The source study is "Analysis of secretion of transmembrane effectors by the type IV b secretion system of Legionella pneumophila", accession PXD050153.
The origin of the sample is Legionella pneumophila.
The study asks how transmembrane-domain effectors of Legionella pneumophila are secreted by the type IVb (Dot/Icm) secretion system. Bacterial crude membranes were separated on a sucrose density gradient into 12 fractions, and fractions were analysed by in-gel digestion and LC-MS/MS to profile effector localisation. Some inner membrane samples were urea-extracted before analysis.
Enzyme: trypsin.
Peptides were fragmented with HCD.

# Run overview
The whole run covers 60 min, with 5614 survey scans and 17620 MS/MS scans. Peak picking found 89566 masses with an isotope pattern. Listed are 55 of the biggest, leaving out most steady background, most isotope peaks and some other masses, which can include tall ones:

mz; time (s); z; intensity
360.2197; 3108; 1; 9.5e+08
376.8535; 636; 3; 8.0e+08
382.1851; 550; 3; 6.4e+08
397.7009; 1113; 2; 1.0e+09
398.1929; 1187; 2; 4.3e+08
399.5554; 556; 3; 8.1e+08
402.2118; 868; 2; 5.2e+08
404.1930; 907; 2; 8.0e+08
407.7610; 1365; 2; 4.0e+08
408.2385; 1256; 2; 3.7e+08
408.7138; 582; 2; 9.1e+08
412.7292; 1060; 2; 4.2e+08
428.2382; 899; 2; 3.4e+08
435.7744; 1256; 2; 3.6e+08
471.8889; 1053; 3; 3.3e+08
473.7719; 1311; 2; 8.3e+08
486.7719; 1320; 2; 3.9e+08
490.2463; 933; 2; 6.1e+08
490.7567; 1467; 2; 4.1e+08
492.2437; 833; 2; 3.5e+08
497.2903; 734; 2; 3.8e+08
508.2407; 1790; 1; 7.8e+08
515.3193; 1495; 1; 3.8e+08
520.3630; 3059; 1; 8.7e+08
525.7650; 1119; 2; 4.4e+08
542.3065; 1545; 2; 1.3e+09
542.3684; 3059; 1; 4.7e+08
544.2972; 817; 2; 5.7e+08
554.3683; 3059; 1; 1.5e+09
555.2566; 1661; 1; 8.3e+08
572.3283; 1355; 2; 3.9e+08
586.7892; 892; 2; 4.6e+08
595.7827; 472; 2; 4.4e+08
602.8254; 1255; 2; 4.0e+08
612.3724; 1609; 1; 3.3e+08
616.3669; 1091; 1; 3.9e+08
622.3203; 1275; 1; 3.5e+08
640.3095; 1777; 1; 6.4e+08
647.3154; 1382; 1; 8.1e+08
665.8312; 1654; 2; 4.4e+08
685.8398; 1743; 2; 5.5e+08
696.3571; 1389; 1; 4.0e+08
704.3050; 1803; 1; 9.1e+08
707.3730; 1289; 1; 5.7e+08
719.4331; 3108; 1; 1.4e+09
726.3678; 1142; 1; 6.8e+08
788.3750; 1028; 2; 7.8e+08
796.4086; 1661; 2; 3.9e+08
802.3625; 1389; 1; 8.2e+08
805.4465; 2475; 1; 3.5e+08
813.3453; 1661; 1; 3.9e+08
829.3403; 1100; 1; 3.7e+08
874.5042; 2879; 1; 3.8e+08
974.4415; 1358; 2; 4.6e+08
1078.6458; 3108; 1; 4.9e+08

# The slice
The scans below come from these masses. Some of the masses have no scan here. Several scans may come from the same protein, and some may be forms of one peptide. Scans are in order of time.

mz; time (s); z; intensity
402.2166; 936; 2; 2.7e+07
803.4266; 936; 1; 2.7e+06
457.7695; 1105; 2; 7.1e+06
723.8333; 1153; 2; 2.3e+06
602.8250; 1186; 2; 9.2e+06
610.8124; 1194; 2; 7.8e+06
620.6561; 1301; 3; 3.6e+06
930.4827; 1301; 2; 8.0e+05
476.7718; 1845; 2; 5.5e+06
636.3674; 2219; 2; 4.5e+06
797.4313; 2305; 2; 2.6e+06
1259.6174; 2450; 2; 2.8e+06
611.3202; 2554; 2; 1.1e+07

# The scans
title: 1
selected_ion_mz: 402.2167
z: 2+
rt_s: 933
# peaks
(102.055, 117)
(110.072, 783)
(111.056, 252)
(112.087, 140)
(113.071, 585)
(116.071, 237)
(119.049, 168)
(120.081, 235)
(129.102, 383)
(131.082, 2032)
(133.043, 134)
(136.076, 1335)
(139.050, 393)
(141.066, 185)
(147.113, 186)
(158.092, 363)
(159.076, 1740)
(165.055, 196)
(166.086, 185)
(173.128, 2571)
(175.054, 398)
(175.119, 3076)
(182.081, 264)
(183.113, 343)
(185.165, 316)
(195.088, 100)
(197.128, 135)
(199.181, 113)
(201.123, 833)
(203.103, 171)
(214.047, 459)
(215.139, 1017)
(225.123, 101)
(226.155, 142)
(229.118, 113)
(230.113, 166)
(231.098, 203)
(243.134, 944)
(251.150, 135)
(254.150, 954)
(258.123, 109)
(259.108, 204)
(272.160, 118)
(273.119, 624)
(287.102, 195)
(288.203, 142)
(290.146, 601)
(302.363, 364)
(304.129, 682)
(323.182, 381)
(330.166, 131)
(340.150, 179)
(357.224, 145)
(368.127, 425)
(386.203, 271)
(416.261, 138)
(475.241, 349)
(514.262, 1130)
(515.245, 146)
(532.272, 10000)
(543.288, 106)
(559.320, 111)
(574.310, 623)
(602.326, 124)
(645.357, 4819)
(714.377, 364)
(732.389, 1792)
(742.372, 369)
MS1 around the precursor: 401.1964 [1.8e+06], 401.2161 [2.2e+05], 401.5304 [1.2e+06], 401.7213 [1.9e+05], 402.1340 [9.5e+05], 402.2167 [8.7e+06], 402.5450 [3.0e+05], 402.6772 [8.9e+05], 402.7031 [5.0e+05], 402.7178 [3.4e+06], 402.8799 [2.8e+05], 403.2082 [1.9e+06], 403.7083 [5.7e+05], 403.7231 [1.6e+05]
ID: ASIELDR (0.95)
Protein: Large ribosomal subunit protein bL20 (rplT, Q5ZS07)
Explained peaks: imm E 102.055, imm R-17 112.087, a2 131.082, b2-18 141.066, y1-17 158.092, b2 159.076, int SI-28 173.128, y1 175.119, int SI-18 183.113, int SI 201.123, int IE-28 215.139, int IE-18 225.123, int LD 229.118, int IE 243.134, b3-18 254.150, y4-17^2 258.123, b3 272.160, y2-17 273.119, y2 290.146, y5^2 323.182, int SIE 330.166, y3-17 386.203, y4-18 514.262, y4-17 515.245, y4 532.272, y5 645.357, y6-18 714.377, y6 732.389

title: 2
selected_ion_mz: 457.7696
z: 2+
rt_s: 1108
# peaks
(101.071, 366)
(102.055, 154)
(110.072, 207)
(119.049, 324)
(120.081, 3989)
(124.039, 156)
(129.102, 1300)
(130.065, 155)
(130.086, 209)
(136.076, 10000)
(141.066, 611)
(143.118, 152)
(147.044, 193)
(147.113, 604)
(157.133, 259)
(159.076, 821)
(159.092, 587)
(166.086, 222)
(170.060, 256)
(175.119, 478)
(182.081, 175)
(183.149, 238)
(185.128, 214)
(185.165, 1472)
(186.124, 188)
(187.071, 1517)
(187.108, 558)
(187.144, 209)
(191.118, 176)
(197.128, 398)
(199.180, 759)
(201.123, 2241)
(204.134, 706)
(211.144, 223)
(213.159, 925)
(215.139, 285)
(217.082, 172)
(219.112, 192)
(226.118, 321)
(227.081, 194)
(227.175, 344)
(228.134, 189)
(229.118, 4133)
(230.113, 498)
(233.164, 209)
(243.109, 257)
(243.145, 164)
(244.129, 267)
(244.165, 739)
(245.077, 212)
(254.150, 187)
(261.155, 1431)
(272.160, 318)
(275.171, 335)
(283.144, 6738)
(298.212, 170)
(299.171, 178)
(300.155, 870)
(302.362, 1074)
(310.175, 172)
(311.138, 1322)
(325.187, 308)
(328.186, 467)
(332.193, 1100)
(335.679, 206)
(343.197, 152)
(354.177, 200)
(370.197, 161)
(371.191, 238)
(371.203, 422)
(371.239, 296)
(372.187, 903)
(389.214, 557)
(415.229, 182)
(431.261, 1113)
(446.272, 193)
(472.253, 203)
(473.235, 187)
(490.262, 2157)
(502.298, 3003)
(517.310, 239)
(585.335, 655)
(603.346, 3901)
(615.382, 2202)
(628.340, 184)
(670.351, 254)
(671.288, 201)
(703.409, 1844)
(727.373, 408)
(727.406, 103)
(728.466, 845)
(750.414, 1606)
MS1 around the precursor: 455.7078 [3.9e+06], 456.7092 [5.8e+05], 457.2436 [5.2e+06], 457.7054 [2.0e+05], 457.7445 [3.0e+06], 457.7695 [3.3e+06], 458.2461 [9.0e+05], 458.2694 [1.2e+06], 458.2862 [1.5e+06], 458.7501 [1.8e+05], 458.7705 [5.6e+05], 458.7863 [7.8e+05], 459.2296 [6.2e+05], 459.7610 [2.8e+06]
ID: GEIIAVGAGK (0.99)
Protein: Co-chaperonin GroES (groES, P26879)
Explained peaks: imm E 102.055, y1-18 129.102, y1-17 130.086, y1 147.113, a2 159.076, y2-18 186.124, b2 187.071, y2-17 187.108, y2 204.134, int AVG 228.134, a3 272.160, y3 275.171, int IIA 298.212, int AVGA 299.171, b3 300.155, y4 332.193, y5 431.261, y6 502.298, y7 615.382, y8 728.466, b9-18 750.414

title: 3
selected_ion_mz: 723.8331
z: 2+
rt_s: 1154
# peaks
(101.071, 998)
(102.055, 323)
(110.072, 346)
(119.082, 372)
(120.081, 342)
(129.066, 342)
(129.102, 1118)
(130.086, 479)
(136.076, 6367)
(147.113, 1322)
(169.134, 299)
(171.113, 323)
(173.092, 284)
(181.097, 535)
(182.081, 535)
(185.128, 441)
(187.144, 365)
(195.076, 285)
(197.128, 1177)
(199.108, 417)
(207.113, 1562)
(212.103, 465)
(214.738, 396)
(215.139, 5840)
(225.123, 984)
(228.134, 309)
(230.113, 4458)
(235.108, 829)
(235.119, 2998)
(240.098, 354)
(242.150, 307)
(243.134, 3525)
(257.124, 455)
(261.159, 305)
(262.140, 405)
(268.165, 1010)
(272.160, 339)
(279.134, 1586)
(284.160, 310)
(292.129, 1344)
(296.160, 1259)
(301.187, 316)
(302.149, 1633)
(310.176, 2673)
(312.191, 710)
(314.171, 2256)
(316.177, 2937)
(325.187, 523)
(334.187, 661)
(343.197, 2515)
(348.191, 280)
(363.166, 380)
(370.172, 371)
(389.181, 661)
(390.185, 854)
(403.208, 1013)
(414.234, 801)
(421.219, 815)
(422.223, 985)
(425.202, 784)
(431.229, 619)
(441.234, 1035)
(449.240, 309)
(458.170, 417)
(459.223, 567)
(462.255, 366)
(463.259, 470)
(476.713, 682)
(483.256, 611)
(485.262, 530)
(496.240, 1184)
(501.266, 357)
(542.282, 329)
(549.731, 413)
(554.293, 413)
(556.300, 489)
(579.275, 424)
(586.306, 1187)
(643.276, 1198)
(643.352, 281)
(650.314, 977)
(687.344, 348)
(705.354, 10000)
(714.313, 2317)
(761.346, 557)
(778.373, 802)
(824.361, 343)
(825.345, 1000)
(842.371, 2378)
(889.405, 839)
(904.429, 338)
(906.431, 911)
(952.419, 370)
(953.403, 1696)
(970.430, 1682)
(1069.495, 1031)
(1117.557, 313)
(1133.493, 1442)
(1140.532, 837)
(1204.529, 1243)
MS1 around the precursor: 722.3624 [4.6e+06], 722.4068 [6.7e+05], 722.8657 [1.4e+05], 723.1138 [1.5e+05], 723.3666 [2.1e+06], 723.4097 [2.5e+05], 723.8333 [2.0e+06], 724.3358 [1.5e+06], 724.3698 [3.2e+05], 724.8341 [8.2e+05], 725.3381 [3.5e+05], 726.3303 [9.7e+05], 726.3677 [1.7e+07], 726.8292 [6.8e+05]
ID: ELAYQQAM[Oxidation]ADYK (0.99)
Protein: HlyD family secretion protein (JBK99_11025, A0AAN5Q2W6)
Explained peaks: imm Q 101.071, a1 102.055, y1-18 129.102, y1-17 130.086, imm Y 136.076, y1 147.113, a2 215.139, b2-18 225.123, b2 243.134, b3-18 296.160, y2 310.176, b3 314.171, int LAY 348.191, int AYQ 363.166, y3 425.202, b4-18 459.223, y8-18^2 476.713, y4 496.240, y5-64 579.275, y5 643.276, y6-64 650.314, y6 714.313, y7-64 778.373, y7-18 824.361, y7-17 825.345, y7 842.371, y8-64 906.431, y8-18 952.419, y8-17 953.403, y8 970.430, y9-64 1069.495, y9 1133.493, y10-64 1140.532, y10 1204.529

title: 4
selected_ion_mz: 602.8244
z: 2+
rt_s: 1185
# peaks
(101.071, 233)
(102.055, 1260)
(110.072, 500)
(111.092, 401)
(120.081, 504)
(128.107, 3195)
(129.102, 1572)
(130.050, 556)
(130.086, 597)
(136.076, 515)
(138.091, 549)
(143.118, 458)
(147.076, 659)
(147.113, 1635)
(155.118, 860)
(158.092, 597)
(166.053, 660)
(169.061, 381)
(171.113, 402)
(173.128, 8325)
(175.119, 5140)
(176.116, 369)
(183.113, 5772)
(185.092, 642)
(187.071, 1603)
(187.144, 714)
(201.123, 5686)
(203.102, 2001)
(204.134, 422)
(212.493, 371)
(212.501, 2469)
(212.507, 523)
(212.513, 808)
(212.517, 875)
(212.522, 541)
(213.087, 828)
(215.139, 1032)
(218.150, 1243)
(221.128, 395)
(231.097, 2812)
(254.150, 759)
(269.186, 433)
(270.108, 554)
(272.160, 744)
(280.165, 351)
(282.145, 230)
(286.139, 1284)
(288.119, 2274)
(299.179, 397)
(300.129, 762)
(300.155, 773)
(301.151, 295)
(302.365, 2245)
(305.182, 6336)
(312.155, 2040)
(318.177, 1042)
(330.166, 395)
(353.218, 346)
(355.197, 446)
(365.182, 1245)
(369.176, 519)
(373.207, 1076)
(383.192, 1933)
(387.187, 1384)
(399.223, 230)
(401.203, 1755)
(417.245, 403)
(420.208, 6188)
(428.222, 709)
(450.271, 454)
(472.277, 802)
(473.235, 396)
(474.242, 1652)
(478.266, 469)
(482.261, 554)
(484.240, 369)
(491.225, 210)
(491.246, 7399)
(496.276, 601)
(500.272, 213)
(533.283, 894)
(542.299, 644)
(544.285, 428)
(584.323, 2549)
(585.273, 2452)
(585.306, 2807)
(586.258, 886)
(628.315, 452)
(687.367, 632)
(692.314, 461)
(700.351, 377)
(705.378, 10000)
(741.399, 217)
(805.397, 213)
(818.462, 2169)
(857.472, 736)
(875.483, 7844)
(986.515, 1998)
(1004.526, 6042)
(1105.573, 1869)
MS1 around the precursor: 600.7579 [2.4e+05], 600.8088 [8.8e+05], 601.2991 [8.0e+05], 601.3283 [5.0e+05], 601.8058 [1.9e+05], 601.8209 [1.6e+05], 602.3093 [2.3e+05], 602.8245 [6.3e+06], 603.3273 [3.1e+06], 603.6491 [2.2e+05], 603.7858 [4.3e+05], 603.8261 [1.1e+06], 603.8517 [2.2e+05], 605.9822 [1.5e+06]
ID: VTEGLTLADSAK (0.99)
Protein: Prepilin-type N-terminal cleavage/methylation domain-containing protein (C3928_09655, A0A2S6EYS0)
Explained peaks: imm E 102.055, y1-18 129.102, y1-17 130.086, int GL-28 143.118, y1 147.113, int EG-18 169.061, int GL 171.113, a2 173.128, b2-18 183.113, int EG 187.071, int LT-28 187.144, b2 201.123, int TE-28 203.102, int TE-18 213.087, int LT 215.139, y2 218.150, int TE 231.097, int GLT-18 254.150, int TEG-18 270.108, int GLT 272.160, int EGL-18 282.145, int TEG 288.119, int EGL 300.155, y3 305.182, b3-18 312.155, b3 330.166, b4-18 369.176, b4 387.187, int TEGL 401.203, y4 420.208, a5 472.277, y5-18 473.235, b5-18 482.261, y5 491.246, b5 500.272, y11-18^2 544.285, y7-18 687.367, y7 705.378, y8 818.462, y9-18 857.472, y9 875.483, y10-18 986.515, y10 1004.526, y11 1105.573

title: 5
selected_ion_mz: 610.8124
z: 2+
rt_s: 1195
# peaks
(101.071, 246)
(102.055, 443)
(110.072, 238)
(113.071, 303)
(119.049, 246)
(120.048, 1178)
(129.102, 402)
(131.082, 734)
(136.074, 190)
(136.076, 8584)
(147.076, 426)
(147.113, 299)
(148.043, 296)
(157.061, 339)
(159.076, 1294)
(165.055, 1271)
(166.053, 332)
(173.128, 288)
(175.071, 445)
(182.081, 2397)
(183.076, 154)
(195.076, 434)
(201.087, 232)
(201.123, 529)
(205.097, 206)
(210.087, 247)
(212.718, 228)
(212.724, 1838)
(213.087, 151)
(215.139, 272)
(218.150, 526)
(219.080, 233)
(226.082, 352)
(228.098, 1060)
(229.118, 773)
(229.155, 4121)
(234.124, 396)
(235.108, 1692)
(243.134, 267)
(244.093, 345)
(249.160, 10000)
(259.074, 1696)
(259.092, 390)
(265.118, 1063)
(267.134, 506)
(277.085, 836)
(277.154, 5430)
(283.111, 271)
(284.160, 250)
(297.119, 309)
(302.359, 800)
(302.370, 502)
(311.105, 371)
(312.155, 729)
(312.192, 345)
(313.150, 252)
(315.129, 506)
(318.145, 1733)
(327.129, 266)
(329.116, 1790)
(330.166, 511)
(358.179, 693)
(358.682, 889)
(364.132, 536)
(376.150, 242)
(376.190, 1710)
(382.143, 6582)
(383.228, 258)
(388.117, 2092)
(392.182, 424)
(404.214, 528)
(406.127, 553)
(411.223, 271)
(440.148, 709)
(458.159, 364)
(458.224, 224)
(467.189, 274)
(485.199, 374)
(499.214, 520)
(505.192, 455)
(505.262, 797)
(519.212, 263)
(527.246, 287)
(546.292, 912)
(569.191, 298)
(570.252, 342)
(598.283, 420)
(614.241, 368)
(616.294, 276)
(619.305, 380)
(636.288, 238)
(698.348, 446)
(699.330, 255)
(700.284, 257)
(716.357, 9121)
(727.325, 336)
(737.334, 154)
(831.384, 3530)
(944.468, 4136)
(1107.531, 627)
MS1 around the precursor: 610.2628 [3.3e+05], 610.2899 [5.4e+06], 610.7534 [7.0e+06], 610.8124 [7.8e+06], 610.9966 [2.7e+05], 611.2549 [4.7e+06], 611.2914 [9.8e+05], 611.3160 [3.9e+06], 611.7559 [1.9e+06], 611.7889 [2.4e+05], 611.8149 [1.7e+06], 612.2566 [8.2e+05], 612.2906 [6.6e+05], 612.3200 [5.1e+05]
ID: LYIDPNTGEAK (0.99)
Protein: PepSY domain-containing protein (I8Y58_002869, A0AAN5KTH4)
Explained peaks: imm E 102.055, y1-18 129.102, int TG-28 131.082, imm Y 136.076, y1 147.113, int TG 159.076, int EA-18 183.076, int EA 201.087, y2-17 201.123, int DP 213.087, y2 218.150, int ID 229.118, a2 249.160, b2 277.154, int PNT 313.150, int DPN 327.129, y3-17 330.166, y7^2 358.682, int YID 392.182, y4 404.214, int PNTGE 499.214, b4 505.262, int PNTGEA 570.252, y6 619.305, b6-18 698.348, b6-17 699.330, b6 716.357, y8 831.384, y9 944.468, y10 1107.531

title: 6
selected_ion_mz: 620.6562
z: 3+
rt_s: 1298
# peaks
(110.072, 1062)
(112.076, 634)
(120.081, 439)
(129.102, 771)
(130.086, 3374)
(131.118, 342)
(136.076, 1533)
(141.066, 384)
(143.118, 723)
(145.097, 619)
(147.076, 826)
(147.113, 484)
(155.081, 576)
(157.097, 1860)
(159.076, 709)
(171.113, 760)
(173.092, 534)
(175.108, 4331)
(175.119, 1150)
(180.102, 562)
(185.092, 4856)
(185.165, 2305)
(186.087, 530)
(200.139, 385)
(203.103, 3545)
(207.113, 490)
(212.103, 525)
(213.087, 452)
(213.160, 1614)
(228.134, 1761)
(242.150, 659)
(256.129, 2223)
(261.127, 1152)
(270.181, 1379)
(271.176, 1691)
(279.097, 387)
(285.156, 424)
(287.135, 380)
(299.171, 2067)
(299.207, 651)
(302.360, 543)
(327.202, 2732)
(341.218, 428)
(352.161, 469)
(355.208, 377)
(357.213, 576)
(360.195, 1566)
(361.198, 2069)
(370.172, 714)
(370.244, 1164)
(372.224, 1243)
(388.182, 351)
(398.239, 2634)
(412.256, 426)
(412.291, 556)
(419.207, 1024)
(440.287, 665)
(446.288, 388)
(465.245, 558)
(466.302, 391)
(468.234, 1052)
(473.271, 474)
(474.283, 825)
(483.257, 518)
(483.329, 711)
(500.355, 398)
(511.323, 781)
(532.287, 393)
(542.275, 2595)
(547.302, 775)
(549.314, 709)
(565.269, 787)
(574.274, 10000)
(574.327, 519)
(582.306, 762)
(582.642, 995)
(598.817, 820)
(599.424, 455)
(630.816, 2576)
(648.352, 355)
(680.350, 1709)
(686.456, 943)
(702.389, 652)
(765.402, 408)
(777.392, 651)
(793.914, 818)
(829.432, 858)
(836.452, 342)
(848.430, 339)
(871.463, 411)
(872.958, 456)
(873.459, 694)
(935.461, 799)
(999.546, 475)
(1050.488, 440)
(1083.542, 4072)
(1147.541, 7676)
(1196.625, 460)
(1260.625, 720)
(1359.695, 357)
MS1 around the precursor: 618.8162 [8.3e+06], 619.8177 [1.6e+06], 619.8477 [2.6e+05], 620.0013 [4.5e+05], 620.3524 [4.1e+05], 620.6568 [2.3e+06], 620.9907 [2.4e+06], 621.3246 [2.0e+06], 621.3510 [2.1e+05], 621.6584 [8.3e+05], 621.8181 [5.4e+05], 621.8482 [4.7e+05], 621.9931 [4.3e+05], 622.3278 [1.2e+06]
ID: TTAGGIVIPDSATEKPM[Oxidation]R (0.99)
Protein: Co-chaperonin GroES (groES, P26879)
Explained peaks: int SA-18 141.066, int GI-28 143.118, int TA-28 145.097, int TA-18 155.081, int SA 159.076, int GI 171.113, int TA 173.092, a2 175.108, y1 175.119, b2-18 185.092, int IV-28 185.165, int AGG 186.087, b2 203.103, int PD 213.087, int IV 213.160, int GGI 228.134, b3-18 256.129, int GIV 270.181, int TAGG 287.135, int AGGI 299.171, int GGIV 327.202, y3-64 355.208, b5-18 370.172, b5 388.182, y3 419.207, y8^2 468.234, b6-18 483.257, y10-64^2 542.275, y4 547.302, y10-18^2 565.269, y10^2 574.274, y11-64^2 598.817, y11^2 630.816, y12-64^2 648.352, y12^2 680.350, y14^2 765.402, y6 777.392, y15^2 793.914, y16^2 829.432, y7 848.430, y8-64 871.463, y8 935.461, y9 1050.488, y10-64 1083.542, y10 1147.541, y11-64 1196.625, y11 1260.625, y12 1359.695

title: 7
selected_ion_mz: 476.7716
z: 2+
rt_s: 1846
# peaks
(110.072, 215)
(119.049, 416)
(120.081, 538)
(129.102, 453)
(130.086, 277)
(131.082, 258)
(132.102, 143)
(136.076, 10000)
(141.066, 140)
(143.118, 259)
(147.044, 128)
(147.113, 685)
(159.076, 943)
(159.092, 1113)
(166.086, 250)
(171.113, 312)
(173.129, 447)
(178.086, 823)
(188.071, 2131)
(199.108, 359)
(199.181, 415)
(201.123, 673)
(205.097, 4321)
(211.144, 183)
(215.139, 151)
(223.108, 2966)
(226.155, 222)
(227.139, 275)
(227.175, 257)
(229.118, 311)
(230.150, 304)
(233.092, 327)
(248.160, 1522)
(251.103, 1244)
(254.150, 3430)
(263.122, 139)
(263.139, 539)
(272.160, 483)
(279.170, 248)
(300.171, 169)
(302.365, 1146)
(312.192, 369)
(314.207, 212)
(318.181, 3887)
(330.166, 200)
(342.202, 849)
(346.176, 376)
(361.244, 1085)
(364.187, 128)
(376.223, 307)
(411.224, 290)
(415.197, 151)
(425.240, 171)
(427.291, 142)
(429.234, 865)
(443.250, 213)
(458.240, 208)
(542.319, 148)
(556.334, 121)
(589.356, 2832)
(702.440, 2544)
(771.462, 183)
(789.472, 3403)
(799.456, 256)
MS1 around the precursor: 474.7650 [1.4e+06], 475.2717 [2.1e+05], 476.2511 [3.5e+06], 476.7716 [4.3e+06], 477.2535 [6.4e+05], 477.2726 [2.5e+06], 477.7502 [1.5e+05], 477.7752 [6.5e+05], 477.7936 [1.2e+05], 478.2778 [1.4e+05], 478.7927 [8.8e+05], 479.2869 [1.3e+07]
ID: YSIIDITK (0.90)
Protein: PepSY domain-containing protein (I8Y58_002869, A0AAN5KTH4)
Explained peaks: y1-18 129.102, y1-17 130.086, imm Y 136.076, y1 147.113, int SI-28 173.129, int II-28 199.181, int SI 201.123, int IT 215.139, a2 223.108, int II 227.175, int ID 229.118, y2-18 230.150, b2-18 233.092, y2 248.160, b2 251.103, int SII 314.207, int DIT 330.166, int IID 342.202, b3-18 346.176, y3 361.244, b3 364.187, int SIID 429.234, int IDIT 443.250, y5 589.356, y6 702.440, y7-18 771.462, y7 789.472

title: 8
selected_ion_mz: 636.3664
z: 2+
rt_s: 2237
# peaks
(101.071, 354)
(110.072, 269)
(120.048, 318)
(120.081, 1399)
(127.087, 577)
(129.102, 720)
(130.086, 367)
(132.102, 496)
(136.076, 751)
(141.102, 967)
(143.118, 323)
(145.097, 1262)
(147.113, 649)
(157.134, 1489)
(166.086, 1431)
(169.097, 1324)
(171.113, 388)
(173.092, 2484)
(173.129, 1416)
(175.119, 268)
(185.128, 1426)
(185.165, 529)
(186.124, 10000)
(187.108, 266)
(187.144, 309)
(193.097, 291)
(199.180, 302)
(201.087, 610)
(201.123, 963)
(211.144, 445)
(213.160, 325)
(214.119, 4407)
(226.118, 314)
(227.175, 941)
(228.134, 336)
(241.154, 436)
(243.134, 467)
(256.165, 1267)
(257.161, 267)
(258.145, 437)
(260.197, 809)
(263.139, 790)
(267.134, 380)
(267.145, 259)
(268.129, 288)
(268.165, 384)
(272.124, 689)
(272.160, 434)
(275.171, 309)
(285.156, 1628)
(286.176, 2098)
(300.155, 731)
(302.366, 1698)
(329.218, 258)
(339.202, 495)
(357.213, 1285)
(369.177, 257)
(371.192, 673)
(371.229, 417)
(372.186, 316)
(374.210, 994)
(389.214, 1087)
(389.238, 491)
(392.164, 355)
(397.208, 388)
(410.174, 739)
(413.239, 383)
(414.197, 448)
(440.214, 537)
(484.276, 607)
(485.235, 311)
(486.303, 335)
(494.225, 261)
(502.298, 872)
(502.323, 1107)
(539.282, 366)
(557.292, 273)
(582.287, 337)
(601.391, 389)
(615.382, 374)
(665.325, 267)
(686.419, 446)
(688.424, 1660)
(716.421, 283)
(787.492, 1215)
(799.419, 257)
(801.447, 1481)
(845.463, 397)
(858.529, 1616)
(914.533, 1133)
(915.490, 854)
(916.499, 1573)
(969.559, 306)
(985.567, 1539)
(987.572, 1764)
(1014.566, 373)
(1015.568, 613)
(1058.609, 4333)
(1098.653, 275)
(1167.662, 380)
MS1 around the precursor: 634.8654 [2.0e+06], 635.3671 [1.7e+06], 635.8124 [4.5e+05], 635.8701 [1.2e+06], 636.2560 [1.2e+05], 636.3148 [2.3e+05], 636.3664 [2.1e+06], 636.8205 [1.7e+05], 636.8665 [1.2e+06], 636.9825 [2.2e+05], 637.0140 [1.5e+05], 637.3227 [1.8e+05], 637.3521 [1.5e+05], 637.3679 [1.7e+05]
ID: NVAEAVSVLELK (0.99)
Protein: HlyD family secretion protein (JBK99_11025, A0AAN5Q2W6)
Explained peaks: y1-18 129.102, y1-17 130.086, y1 147.113, a2 186.124, b2 214.119, a3 257.161, int AVS 258.145, y2 260.197, b3-18 267.145, b3-17 268.129, int VSV-18 268.165, int AEA 272.124, b3 285.156, int VSV 286.176, int VAE 300.155, int AVSV 357.213, int VAEA 371.192, y3-18 371.229, y3 389.238, b4 414.197, b5 485.235, y4 502.323, y5 601.391, y6 688.424, y7 787.492, y8 858.529, y9-18 969.559, y9 987.572, y10 1058.609

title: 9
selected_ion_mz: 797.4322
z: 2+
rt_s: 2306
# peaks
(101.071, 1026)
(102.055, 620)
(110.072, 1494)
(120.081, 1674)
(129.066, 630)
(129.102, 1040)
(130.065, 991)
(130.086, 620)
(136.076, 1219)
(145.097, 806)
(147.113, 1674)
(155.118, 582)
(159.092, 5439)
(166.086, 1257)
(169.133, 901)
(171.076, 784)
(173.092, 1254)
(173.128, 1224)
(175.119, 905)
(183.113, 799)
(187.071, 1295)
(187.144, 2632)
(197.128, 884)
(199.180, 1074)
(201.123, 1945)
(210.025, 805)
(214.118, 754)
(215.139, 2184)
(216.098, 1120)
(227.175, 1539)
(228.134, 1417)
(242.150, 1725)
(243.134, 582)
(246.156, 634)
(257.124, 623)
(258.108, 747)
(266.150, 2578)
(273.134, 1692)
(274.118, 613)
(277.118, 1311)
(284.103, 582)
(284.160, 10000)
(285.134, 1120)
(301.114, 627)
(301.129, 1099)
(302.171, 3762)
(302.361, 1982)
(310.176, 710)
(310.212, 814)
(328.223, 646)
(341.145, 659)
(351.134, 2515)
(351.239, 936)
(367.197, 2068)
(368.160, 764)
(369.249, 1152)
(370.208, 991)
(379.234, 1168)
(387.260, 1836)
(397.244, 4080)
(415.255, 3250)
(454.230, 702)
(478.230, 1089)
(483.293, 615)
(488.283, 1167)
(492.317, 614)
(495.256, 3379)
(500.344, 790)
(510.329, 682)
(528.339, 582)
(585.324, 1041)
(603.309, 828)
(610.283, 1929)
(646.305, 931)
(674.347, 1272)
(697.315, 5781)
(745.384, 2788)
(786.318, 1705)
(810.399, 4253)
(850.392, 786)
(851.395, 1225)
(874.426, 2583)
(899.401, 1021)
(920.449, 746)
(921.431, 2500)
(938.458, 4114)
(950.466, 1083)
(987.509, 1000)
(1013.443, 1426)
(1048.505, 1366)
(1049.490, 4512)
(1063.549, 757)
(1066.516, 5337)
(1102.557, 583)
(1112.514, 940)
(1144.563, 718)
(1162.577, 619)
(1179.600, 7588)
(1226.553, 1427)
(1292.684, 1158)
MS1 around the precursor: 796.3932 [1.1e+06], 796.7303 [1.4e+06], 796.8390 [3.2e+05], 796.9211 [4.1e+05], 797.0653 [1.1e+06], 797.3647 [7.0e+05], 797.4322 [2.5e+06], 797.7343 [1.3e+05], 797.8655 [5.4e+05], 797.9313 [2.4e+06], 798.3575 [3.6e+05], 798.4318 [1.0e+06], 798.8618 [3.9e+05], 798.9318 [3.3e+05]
ID: LSTILQQLSDQGYK (0.99)
Protein: PepSY domain-containing protein (I8Y58_002869, A0AAN5KTH4)
Explained peaks: imm Q 101.071, y1-18 129.102, y1-17 130.086, imm Y 136.076, y1 147.113, a2 173.128, b2-18 183.113, int TI-28 187.144, int TI-18 197.128, int IL-28 199.180, b2 201.123, int TI 215.139, int IL 227.175, int LQ 242.150, int QQ 257.124, b3-18 284.160, int DQG 301.114, b3 302.171, y2 310.176, int TIL-18 310.212, int TIL 328.223, y3 367.197, int LQQ 370.208, a4 387.260, b4-18 397.244, b4 415.255, y4-17 478.230, int ILQQ 483.293, y4 495.256, a5 500.344, b5-18 510.329, b5 528.339, y5 610.283, y6 697.315, y7 810.399, y8-18 920.449, y8-17 921.431, y8 938.458, y9-18 1048.505, y9-17 1049.490, y9 1066.516, y10-17 1162.577, y10 1179.600, y11 1292.684

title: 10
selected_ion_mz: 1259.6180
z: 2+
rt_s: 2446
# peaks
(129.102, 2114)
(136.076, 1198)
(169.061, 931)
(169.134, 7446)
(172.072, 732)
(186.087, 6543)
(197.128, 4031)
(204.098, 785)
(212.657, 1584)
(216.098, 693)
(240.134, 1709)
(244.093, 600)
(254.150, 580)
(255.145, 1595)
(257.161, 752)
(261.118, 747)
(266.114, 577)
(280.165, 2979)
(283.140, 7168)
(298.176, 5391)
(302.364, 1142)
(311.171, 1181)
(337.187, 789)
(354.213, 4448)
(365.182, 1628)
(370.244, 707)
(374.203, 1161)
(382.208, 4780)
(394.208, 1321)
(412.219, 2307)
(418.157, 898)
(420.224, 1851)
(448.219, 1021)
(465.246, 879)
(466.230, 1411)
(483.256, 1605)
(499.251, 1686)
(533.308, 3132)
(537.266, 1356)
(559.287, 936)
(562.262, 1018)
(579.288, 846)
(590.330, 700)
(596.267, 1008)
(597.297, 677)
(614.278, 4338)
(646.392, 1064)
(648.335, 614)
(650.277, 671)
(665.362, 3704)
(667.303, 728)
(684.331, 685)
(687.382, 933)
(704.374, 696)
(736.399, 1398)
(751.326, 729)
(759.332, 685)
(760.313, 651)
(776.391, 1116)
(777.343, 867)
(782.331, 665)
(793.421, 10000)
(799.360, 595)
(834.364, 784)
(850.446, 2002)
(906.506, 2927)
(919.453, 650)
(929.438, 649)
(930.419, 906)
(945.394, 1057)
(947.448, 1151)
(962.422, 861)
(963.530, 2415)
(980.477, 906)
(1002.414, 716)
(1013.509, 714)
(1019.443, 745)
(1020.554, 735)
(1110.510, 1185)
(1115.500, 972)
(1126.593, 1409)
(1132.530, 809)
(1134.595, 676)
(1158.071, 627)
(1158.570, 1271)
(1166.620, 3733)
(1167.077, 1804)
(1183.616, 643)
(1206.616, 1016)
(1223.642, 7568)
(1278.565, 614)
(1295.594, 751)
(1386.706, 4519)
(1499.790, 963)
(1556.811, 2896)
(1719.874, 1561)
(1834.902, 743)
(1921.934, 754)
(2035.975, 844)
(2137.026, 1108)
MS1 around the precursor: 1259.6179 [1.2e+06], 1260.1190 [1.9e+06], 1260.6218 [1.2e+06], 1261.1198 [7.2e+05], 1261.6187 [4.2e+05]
ID: unassigned

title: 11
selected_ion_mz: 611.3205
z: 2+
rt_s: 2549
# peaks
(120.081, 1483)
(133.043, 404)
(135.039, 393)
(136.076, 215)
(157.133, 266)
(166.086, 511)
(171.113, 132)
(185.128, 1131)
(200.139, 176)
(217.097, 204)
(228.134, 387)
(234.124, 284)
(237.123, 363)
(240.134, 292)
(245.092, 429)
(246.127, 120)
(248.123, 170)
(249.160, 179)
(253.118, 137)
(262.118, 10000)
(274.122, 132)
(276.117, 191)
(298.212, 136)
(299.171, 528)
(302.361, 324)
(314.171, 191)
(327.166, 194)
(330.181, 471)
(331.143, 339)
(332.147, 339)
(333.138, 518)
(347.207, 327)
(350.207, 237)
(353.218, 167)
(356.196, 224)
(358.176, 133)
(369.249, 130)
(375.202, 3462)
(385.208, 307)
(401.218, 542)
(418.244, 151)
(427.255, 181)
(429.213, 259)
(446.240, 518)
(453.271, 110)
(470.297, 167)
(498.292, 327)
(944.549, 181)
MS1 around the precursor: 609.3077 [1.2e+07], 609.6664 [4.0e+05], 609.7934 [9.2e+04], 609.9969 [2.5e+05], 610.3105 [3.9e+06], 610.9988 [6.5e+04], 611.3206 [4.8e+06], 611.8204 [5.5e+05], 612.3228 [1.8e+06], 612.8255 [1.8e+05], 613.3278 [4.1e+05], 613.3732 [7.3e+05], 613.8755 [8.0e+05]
ID: no peptide assigned

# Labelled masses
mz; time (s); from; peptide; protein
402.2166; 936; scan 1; ASIELDR; rplT
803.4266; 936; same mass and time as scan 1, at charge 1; ASIELDR; rplT
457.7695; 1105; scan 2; GEIIAVGAGK; groES
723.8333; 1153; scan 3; ELAYQQAM[Oxidation]ADYK; HlyD family secretion protein (A0AAN5Q2W6)
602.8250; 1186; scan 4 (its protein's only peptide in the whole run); VTEGLTLADSAK; Prepilin-type N-terminal cleavage/methylation domain-containing protein (A0A2S6EYS0) (rests on one peptide)
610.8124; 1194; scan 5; LYIDPNTGEAK; PepSY domain-containing protein (A0AAN5KTH4)
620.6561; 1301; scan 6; TTAGGIVIPDSATEKPM[Oxidation]R; groES
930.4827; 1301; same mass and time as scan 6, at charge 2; TTAGGIVIPDSATEKPM[Oxidation]R; groES
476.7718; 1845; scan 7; YSIIDITK; PepSY domain-containing protein (A0AAN5KTH4)
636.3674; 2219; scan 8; NVAEAVSVLELK; HlyD family secretion protein (A0AAN5Q2W6)
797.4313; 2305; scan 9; LSTILQQLSDQGYK; PepSY domain-containing protein (A0AAN5KTH4)
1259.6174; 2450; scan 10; unlabelled; -
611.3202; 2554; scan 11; unlabelled; -

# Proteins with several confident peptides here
- Scans 2 and 6: 2 peptides of Co-chaperonin GroES (groES, P26879). These scans cover residues 20-47 of its 96 residues.
- Scans 3 and 8: 2 peptides of HlyD family secretion protein (JBK99_11025, A0AAN5Q2W6). These scans cover residues 107-118 and 159-170 of its 357 residues.
- Scans 5, 7 and 9: 3 peptides of PepSY domain-containing protein (I8Y58_002869, A0AAN5KTH4). These scans cover residues 38-51, 97-104 and 138-148 of its 151 residues.